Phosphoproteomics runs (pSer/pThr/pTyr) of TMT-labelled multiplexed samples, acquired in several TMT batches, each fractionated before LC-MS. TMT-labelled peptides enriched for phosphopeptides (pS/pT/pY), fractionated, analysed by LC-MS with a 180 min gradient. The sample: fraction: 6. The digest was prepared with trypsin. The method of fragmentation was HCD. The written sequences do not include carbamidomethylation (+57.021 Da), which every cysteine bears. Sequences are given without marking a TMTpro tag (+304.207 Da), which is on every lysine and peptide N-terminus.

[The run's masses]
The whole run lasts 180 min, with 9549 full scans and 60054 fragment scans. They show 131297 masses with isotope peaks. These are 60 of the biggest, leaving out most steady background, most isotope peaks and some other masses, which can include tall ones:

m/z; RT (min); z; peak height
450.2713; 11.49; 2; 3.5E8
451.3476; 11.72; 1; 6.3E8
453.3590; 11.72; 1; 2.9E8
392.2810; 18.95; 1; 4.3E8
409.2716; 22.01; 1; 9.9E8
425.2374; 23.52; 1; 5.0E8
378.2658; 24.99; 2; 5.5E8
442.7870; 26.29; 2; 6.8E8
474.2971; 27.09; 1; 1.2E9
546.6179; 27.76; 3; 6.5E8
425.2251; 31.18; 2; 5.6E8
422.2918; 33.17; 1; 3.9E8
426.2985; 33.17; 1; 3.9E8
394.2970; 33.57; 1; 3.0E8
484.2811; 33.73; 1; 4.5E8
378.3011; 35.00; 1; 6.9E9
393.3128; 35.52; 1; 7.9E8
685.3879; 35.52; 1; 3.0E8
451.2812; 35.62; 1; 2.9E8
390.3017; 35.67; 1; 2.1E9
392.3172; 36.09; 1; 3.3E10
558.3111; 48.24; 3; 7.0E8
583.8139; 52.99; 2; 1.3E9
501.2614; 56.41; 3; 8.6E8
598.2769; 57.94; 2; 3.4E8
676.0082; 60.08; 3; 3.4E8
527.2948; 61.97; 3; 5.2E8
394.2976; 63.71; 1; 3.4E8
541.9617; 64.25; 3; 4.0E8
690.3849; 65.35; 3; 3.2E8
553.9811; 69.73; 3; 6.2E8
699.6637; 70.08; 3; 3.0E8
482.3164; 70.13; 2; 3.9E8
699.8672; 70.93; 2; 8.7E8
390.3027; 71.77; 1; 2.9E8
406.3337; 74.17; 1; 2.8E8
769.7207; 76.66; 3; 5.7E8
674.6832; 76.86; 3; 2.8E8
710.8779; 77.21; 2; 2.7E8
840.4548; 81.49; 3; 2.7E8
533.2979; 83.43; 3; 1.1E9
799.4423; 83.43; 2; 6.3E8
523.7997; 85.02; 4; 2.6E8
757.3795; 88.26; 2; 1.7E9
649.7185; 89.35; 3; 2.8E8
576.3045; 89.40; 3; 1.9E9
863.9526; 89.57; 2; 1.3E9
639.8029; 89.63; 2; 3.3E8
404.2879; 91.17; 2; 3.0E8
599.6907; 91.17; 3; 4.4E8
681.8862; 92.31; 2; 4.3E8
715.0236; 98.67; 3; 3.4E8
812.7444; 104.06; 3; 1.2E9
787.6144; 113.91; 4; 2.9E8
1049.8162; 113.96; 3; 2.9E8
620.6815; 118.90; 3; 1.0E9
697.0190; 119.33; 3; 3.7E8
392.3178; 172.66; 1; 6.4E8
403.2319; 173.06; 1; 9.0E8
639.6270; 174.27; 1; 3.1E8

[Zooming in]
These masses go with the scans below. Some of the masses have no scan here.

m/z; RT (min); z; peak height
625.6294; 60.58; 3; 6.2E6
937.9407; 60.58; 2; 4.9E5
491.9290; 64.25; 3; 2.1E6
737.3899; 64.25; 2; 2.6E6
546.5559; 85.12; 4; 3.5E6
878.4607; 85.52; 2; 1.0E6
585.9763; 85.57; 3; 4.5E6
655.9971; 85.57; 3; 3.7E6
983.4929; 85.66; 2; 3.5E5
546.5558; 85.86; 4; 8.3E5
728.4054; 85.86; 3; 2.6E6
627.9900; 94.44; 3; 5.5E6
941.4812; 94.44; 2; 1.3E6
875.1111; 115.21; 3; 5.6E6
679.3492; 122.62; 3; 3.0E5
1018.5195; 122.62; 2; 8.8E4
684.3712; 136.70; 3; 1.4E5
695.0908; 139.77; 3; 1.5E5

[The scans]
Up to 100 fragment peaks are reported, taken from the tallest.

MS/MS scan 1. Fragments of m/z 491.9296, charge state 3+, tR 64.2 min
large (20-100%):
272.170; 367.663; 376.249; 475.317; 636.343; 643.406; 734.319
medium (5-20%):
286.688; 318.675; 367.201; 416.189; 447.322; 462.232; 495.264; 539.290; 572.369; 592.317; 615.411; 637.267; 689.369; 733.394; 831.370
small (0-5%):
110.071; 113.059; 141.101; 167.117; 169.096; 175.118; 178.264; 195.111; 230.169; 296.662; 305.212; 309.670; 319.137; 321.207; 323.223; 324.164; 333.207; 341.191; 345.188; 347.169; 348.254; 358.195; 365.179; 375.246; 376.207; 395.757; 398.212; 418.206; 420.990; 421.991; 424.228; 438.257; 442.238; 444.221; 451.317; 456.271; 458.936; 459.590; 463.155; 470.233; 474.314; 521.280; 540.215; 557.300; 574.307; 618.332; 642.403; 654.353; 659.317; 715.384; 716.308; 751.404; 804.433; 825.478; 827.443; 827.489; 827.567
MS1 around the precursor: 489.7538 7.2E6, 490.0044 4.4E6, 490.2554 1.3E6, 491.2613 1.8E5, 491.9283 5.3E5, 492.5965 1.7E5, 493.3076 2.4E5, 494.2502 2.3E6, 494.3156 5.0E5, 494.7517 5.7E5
Leading candidate: AVPAPPPTS(+79.97)PR
Chance of being right: 95%
Assigned peaks: y1 175.118, y2 272.170, y4 540.215, y5 637.267, y5^2 319.137, y6 734.319, y6^2 367.663, y7 831.370, y7^2 416.189, b1 376.249, b2 475.317, b3 572.369, b4 643.406, y3-H3PO4 341.191, y4-H3PO4 442.238, y5-H3PO4 539.290, y6-H3PO4 636.343, y6-H2O 716.308, y6-H3PO4^2 318.675, y7-H3PO4 733.394, y7-H3PO4^2 367.201, y8-H3PO4 804.433, a1 348.254, a2 447.322, a4 615.411, internal PA-CO 141.101, internal PP-CO 167.117, internal PA 169.096, internal PP 195.111, internal PPTS(+79.97) 463.155, intact tag 305.212

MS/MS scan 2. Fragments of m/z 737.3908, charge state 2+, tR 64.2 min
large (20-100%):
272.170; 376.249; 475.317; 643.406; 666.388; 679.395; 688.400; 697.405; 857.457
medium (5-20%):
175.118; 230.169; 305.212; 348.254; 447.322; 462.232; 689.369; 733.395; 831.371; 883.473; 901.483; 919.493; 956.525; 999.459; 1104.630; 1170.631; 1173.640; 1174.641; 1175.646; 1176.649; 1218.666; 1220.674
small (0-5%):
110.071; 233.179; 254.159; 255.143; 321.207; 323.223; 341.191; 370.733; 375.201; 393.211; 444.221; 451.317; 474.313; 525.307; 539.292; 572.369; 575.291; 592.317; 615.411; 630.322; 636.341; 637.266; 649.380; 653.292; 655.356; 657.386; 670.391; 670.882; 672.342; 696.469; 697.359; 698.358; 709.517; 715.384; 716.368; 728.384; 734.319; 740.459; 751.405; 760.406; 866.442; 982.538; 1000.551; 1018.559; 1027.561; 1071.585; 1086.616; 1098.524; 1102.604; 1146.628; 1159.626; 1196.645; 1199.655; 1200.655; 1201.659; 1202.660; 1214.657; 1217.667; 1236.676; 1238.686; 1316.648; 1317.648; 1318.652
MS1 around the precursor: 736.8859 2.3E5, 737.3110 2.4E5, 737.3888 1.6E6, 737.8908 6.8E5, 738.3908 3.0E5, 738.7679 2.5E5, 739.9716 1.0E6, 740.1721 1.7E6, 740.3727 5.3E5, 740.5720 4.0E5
The same neutral mass as scan 1, at another charge and at about the same time. Shared peaks include scan 1's b2, b3, b4, y1, y2, y5, y6 and y7.
Leading candidate: AVPAPPPTS(+79.97)PR
Chance of being right: 98%
Assigned peaks: y1 175.118, y2 272.170, y5 637.266, y6 734.319, y7 831.371, y9 999.459, y10 1098.524, b1 376.249, b2 475.317, b3 572.369, b4 643.406, b5 740.459, y2-H2O 254.159, y2-NH3 255.143, y3-H3PO4 341.191, y5-H3PO4 539.292, y6-H3PO4 636.341, y7-H3PO4 733.395, y9-H3PO4 901.483, y10-H3PO4 1000.551, b9-H3PO4 1104.630, a1 348.254, a2 447.322, a4 615.411, precursor-H3PO4^2 688.400, precursor-H2O^2 728.384, internal PPPT 393.211, intact tag 305.212

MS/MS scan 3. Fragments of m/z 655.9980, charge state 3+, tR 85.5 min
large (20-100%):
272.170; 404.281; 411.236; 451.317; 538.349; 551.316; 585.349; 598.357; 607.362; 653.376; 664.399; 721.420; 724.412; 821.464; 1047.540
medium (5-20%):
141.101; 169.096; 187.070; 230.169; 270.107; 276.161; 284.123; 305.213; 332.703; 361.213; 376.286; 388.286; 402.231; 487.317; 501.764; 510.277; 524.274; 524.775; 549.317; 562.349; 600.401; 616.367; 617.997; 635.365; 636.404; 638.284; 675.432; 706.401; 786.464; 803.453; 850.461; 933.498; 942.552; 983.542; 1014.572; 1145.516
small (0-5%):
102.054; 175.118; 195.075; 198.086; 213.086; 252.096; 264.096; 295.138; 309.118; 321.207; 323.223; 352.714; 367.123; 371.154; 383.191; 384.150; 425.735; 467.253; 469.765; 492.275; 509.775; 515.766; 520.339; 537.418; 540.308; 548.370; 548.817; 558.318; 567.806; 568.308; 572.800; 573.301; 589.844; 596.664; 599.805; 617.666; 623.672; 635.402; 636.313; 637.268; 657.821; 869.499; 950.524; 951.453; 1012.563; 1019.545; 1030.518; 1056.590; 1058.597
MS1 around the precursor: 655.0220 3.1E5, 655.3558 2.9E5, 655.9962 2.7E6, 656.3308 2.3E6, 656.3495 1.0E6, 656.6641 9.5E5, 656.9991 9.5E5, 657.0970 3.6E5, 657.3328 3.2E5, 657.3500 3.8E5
Leading candidate: VM(+15.99)LGET(+79.97)NPADSK
Chance of being right: 99%
Assigned peaks: y1 451.317, y2 538.349, y3 653.376, y4 724.412, y5 821.464, y5^2 411.236, b1 404.281, b2 551.316, b3 664.399, b4 721.420, b5 850.461, b7 1145.516, y2-H2O 520.339, y3-H2O 635.365, y4-H2O 706.401, y5-H2O 803.453, y5-H2O^2 402.231, y7-H3PO4^2 509.775, b2-CH4SO 487.317, b3-CH4SO 600.401, b5-CH4SO 786.464, b6-H3PO4 933.498, b7-H3PO4 1047.540, a1 376.286, a3 636.404, internal PA-CO 141.101, internal PA 169.096, internal GE 187.070, internal PAD 284.123, internal PADS 371.154, E immonium 102.054, intact tag 305.213

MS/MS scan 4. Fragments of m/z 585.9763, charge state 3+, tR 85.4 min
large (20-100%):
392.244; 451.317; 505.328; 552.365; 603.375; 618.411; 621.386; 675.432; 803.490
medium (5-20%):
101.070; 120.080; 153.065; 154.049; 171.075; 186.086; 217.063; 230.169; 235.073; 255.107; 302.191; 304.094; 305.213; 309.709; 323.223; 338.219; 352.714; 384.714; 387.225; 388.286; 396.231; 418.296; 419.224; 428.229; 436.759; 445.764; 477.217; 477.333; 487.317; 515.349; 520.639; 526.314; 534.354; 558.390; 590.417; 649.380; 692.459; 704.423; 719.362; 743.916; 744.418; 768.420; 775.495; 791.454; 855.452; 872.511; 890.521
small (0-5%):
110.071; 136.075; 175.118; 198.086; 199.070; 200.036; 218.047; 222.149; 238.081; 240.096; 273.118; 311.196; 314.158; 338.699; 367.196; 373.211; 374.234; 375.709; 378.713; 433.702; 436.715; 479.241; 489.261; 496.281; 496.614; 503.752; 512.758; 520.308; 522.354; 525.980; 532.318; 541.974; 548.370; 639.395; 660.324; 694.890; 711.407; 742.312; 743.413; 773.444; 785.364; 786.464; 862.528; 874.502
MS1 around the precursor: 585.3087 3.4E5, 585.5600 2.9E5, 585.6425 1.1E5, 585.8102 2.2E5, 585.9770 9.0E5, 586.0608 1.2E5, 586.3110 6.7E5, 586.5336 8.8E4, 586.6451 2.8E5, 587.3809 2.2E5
Leading candidate: SLLGQSM(+15.99)S(+79.97)TK
Chance of being right: 95%
Assigned peaks: y1 451.317, y2 552.365, y3 719.362, y4^2 433.702, y5^2 477.217, b1 392.244, b2 505.328, b3 618.411, b4 675.432, b5 803.490, b6 890.521, y2-H2O 534.354, y3-H3PO4 621.386, y3-H3PO4^2 311.196, y4-H3PO4 768.420, y4-H3PO4^2 384.714, y5-H3PO4 855.452, y5-H3PO4^2 428.229, b2-H2O 487.317, b5-NH3 786.464, b6-H2O 872.511, a2 477.333, a3 590.417, a5 775.495, a6 862.528, internal GQ 186.086, internal SM(+15.99)-H2O 217.063, internal SM(+15.99) 235.073, internal GQS-H2O 255.107, internal GQS 273.118, Q immonium 101.070, intact tag 305.213

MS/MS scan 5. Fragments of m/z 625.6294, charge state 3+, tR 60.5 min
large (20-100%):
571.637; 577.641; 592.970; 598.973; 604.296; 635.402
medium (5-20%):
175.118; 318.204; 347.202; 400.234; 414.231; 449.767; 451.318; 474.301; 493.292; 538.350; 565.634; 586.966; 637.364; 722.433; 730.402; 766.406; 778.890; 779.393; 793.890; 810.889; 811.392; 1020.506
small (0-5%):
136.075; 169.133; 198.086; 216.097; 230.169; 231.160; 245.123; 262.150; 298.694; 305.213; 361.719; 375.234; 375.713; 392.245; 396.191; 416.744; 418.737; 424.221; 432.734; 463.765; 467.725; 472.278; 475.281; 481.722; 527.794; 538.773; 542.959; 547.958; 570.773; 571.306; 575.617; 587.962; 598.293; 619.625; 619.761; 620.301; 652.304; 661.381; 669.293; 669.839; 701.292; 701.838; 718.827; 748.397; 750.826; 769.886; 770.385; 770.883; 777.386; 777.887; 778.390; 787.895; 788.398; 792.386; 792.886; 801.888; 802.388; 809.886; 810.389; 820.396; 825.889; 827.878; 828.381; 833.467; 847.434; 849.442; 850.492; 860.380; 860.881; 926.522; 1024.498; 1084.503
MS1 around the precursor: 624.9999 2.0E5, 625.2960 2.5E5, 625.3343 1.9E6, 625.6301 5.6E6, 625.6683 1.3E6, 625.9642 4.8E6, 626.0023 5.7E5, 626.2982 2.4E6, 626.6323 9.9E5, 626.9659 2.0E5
Leading candidate: RYS(+79.97)GNM(+15.99)EYVISR
Chance of being right: 99%
Assigned peaks: y1 175.118, y2 262.150, y3 375.234, y4 474.301, y5 637.364, y6 766.406, y9 1084.503, b1^2 231.160, b3^2 396.191, b5^2 481.722, b7^2 619.761, b8^2 701.292, b9^2 750.826, y2-NH3 245.123, y6-H2O 748.397, y7-CH4SO 849.442, y9-CH4SO 1020.506, b3-H3PO4^2 347.202, b4-H3PO4^2 375.713, b5-H3PO4^2 432.734, b7-H3PO4^2 570.773, b8-H3PO4^2 652.304, b9-H3PO4^2 701.838, b11-H3PO4^2 801.888, precursor-H3PO4^3 592.970, precursor-CH4SO^3 604.296, precursor-H2O^3 619.625, Y immonium 136.075, intact tag 305.213, b11-H3PO4^2 13C 802.388

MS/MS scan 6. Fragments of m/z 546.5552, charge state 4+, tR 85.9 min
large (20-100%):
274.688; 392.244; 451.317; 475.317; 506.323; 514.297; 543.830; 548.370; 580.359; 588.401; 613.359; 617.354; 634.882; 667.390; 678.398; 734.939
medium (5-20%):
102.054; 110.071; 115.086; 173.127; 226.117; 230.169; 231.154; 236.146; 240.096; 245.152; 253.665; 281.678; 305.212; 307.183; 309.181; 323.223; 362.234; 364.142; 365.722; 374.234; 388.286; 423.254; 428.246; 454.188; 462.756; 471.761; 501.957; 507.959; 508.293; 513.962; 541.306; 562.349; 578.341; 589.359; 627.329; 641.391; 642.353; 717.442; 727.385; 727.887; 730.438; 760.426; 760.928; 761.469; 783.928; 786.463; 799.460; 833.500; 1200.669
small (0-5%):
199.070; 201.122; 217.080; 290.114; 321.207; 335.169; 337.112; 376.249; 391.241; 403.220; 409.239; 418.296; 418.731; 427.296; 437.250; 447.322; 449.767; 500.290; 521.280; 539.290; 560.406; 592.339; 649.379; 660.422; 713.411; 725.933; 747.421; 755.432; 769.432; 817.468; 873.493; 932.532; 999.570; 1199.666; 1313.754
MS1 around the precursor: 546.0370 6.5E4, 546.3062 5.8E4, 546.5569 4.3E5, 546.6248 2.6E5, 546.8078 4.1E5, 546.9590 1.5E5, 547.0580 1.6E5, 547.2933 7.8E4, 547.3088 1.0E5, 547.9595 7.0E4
Leading candidate: SPQLSLS(+79.97)PRPTSPK
Chance of being right: 99%
Assigned peaks: y1 451.317, y2 548.370, y2^2 274.688, y5 833.500, y7^2 543.830, y8^2 627.329, y10^2 727.385, y11^2 783.928, b1 392.244, b3 617.354, b4 730.438, b5 817.468, y8-H3PO4^2 578.341, y9-H3PO4^2 634.882, y10-H3PO4^2 678.398, y11-H3PO4^2 734.939, b4-NH3 713.411, b5-H2O 799.460, b7-H3PO4 999.570, b12-H3PO4^2 769.432, a3 589.359, internal LS-CO 173.127, internal LS 201.122, internal PQ 226.117, internal PRPTS 539.290, intact tag 305.212, y10^2 13C 727.887

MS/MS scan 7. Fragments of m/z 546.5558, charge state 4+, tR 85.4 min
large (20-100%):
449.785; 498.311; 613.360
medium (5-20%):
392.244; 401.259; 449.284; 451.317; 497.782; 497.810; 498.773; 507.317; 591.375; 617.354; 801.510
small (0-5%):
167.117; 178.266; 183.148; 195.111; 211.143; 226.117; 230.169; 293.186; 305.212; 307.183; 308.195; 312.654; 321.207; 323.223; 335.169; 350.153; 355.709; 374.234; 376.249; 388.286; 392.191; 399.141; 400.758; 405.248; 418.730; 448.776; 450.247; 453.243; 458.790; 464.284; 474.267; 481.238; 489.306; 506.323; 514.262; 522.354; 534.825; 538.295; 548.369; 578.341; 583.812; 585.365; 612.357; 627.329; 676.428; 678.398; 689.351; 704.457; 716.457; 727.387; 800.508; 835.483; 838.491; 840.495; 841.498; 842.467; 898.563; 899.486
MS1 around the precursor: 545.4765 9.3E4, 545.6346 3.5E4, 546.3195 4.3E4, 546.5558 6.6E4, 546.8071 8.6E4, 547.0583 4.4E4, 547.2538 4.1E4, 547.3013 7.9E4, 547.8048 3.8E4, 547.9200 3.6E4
The same precursor as scan 6. A modification may sit on another residue here, which would move the fragments between the two sites. Shared peaks include that scan's b1, b3, y1, y2, y8^2 and y10^2.
Leading candidate: SPQLSLSPRPTS(+79.97)PK
Chance of being right: 70%
Runners-up: SPQLSLSPRPT(+79.97)SPK [10%]; other [20%]
These differ only in where the modification sits.
Assigned peaks under the best match: y1 451.317, y2 548.369, y7^2 583.812, y8^2 627.329, y10^2 727.387, b1 392.244, b3 617.354, y7-H3PO4^2 534.825, y8-H3PO4^2 578.341, y10-H3PO4^2 678.398, intact tag 305.212

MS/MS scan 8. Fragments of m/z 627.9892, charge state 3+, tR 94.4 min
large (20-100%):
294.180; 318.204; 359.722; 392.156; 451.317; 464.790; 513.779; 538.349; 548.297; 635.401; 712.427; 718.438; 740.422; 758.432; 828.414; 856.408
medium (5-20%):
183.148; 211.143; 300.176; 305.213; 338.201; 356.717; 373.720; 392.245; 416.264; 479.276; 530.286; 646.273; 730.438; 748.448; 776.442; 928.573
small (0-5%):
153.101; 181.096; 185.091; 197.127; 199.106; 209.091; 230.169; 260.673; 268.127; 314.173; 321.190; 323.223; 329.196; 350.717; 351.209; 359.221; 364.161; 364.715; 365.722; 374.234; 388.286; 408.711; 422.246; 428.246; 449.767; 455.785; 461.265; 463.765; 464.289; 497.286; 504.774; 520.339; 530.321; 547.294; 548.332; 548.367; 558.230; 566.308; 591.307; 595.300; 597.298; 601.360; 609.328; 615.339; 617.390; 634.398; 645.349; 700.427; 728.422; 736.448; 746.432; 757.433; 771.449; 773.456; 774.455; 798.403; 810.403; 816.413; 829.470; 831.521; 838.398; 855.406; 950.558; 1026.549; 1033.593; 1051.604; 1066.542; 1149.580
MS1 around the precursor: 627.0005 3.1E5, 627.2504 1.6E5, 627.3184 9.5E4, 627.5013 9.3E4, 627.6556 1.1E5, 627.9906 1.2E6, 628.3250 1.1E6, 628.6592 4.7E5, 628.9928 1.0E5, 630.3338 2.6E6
Leading candidate: SSS(+79.97)PIPLT(+79.97)PSK
Chance of being right: 98%
Assigned peaks: y1 451.317, y2 538.349, y3 635.401, y3^2 318.204, y4 816.413, y4^2 408.711, y6 1026.549, y6^2 513.779, b1 392.245, b2 479.276, b3 646.273, b5 856.408, b7 1066.542, y2-H2O 520.339, y2-H2O^2 260.673, y3-H2O 617.390, y4-H3PO4 718.438, y4-H2O 798.403, y4-H3PO4^2 359.722, y5-H3PO4 831.521, y5-H3PO4^2 416.264, y6-H3PO4 928.573, y6-H3PO4^2 464.790, y6-H2O^2 504.774, b2-H2O 461.265, b3-H3PO4 548.297, b4-H3PO4 645.349, b5-H3PO4 758.432, b5-H2O 838.398, b8-H3PO4 1149.580, a5 828.414, internal PI-CO 183.148, internal PS 185.091, internal PI 211.143, internal PLT(+79.97) 392.156, intact tag 305.213

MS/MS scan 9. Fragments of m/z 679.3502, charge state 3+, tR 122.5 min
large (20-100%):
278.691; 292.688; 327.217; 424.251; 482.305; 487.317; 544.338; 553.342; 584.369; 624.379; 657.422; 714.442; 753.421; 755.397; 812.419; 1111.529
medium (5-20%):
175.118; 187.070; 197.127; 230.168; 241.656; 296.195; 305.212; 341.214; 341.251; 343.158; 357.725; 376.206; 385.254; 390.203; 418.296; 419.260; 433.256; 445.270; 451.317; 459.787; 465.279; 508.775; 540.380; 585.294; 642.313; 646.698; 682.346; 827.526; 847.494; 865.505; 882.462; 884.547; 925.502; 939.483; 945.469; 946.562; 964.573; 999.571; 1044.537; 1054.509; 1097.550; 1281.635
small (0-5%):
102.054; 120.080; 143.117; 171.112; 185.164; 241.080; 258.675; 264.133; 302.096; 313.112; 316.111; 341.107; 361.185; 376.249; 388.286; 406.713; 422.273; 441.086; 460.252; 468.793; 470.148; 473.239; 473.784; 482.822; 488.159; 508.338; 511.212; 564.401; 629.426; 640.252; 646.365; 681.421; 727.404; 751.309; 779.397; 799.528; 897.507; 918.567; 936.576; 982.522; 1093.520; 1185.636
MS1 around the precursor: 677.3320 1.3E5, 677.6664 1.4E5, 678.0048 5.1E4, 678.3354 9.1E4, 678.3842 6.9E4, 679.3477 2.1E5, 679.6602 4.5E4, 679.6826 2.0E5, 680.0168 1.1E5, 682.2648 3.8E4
Leading candidate: AS(+79.97)VLGLGDGEEAAPPLR
Chance of being right: 99%
Assigned peaks: y1 175.118, y3 385.254, y4 482.305, y4^2 241.656, y5 553.342, y6 624.379, y7 753.421, y8 882.462, y9 939.483, y10 1054.509, y11 1111.529, y13 1281.635, b1 376.249, b3 642.313, b4 755.397, b5 812.419, b6 925.502, b7 982.522, b8 1097.550, y4-NH3 465.279, y11-H2O 1093.520, b2-H3PO4 445.270, b3-H3PO4 544.338, b4-H3PO4 657.422, b5-H3PO4 714.442, b6-H3PO4 827.526, b7-H3PO4 884.547, b8-H3PO4 999.571, b10-H3PO4 1185.636, a4 727.404, a6 897.507, internal LG-CO 143.117, internal LG 171.112, internal GE 187.070, internal DGE 302.096, internal GEE 316.111, internal LGLG 341.214, internal GLGD 343.158, E immonium 102.054, intact tag 305.212

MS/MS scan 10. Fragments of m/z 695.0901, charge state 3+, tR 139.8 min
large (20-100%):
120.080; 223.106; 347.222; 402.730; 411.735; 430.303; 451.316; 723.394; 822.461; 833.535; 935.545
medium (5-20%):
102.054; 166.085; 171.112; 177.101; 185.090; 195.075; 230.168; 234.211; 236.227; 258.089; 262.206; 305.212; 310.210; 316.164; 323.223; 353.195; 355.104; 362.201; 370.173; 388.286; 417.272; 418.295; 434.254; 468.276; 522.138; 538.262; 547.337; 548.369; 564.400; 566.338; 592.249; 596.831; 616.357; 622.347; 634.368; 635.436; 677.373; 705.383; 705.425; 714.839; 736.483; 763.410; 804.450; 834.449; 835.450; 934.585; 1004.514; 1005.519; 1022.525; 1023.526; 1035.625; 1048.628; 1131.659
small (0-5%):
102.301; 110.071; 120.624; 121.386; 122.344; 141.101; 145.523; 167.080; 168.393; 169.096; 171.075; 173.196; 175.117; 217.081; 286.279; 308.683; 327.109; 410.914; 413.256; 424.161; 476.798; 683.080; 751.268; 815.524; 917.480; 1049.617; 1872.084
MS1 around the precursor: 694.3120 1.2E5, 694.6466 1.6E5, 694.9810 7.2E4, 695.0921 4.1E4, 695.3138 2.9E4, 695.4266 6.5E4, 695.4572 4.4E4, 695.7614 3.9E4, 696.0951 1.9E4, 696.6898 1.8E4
Leading candidate: GPYTVLLTTPTALK
Chance of being right: 99%
Assigned peaks: y1 451.316, y2 564.400, y3 635.436, y4 736.483, y5 833.535, y5^2 417.272, y6 934.585, y7 1035.625, b3 622.347, b4 723.394, b5 822.461, b6 935.545, b7 1048.628, y5-H2O 815.524, b4-H2O 705.383, b5-H2O 804.450, b8-H2O 1131.659, intact tag 305.212

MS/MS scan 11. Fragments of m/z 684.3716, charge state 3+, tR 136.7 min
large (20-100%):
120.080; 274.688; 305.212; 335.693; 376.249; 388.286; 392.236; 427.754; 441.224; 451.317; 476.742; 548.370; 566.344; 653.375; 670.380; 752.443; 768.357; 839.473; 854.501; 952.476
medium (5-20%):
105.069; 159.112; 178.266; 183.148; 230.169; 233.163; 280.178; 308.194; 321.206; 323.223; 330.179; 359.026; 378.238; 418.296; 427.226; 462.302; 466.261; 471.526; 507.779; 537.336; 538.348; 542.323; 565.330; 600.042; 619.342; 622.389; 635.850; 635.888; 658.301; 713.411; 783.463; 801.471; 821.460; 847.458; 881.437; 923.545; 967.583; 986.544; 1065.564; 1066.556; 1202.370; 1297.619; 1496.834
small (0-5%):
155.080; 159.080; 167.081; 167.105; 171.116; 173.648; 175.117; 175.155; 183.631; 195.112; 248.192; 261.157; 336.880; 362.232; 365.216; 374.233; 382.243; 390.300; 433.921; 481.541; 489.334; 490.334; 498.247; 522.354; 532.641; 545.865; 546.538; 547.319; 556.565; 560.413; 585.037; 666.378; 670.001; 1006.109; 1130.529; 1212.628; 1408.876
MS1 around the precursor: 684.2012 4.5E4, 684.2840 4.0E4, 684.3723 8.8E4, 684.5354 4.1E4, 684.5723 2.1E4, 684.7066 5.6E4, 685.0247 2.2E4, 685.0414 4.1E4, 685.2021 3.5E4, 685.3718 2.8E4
Leading candidate: APS(+79.97)QLALFSVSDK
Chance of being right: 98%
Assigned peaks: y1 451.317, y2 566.344, y3 653.375, y4 752.443, y5 839.473, y6 986.544, b1 376.249, b4 768.357, b5 881.437, b6 952.476, b7 1065.564, b8 1212.628, y5-H2O 821.460, b3-H3PO4 542.323, b4-H3PO4 670.380, b5-H3PO4 783.463, b6-H3PO4 854.501, b7-H3PO4 967.583, internal LF-CO 233.163, internal LF 261.157, F immonium 120.080, intact tag 305.212

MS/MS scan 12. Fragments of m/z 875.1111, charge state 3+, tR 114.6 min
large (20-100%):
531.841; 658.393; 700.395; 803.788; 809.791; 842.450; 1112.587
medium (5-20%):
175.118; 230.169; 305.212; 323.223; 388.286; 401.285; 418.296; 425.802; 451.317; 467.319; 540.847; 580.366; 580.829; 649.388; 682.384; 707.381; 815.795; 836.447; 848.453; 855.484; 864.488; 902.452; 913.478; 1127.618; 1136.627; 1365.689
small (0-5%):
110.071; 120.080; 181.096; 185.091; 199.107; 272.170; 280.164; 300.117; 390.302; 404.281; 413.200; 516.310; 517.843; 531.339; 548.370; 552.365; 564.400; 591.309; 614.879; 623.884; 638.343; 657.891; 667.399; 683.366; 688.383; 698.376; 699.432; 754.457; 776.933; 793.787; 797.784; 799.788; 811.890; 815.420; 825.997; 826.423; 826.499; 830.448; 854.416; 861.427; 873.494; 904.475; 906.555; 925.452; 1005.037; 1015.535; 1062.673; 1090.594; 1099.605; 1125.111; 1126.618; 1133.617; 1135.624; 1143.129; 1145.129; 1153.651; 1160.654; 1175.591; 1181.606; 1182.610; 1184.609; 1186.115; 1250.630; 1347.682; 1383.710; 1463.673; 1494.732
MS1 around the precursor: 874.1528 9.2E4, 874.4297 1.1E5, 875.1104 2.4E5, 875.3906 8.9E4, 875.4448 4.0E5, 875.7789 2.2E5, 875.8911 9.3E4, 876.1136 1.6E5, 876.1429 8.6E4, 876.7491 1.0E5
Leading candidate: IKT(+79.97)EPSS(+79.97)PLSDPSDIIR
Chance of being right: 98%
Assigned peaks: y1 175.118, y3 401.285, y4 516.310, y6 700.395, y7 815.420, y8 902.452, y9 1015.535, y10 1112.587, y13 1463.673, b1 418.296, b2^2 425.802, b4 1160.654, b4^2 580.829, y6-H2O 682.384, y6-NH3 683.366, y11-H3PO4 1181.606, y11-H3PO4^2 591.309, y13-H3PO4 1365.689, b3-H3PO4^2 467.319, b4-H3PO4 1062.673, b4-H3PO4^2 531.841, b5-H3PO4^2 580.366, b6-H3PO4^2 623.884, b7-H3PO4^2 707.381, b11-H3PO4^2 913.478, a1 390.302, precursor-H3PO4^3 842.450, internal PS 185.091, internal SDP 300.117, internal PLSD 413.200, intact tag 305.212, y11-H3PO4 13C 1182.610

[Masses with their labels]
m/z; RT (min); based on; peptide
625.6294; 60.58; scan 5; RYS(+79.97)GNM(+15.99)EYVISR
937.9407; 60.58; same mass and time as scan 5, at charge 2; RYS(+79.97)GNM(+15.99)EYVISR
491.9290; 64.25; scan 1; AVPAPPPTS(+79.97)PR
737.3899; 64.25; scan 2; AVPAPPPTS(+79.97)PR
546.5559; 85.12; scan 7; SPQLSLSPRPTS(+79.97)PK (uncertain)
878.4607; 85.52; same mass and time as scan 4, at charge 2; SLLGQSM(+15.99)S(+79.97)TK
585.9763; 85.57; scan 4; SLLGQSM(+15.99)S(+79.97)TK
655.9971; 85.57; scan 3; VM(+15.99)LGET(+79.97)NPADSK
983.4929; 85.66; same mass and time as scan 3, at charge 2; VM(+15.99)LGET(+79.97)NPADSK
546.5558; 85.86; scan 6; SPQLSLS(+79.97)PRPTSPK
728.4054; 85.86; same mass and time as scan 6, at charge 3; SPQLSLS(+79.97)PRPTSPK
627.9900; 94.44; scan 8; SSS(+79.97)PIPLT(+79.97)PSK
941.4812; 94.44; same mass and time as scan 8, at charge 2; SSS(+79.97)PIPLT(+79.97)PSK
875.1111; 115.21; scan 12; IKT(+79.97)EPSS(+79.97)PLSDPSDIIR
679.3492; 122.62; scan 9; AS(+79.97)VLGLGDGEEAAPPLR
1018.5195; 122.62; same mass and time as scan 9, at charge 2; AS(+79.97)VLGLGDGEEAAPPLR
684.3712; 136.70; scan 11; APS(+79.97)QLALFSVSDK
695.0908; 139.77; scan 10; GPYTVLLTTPTALK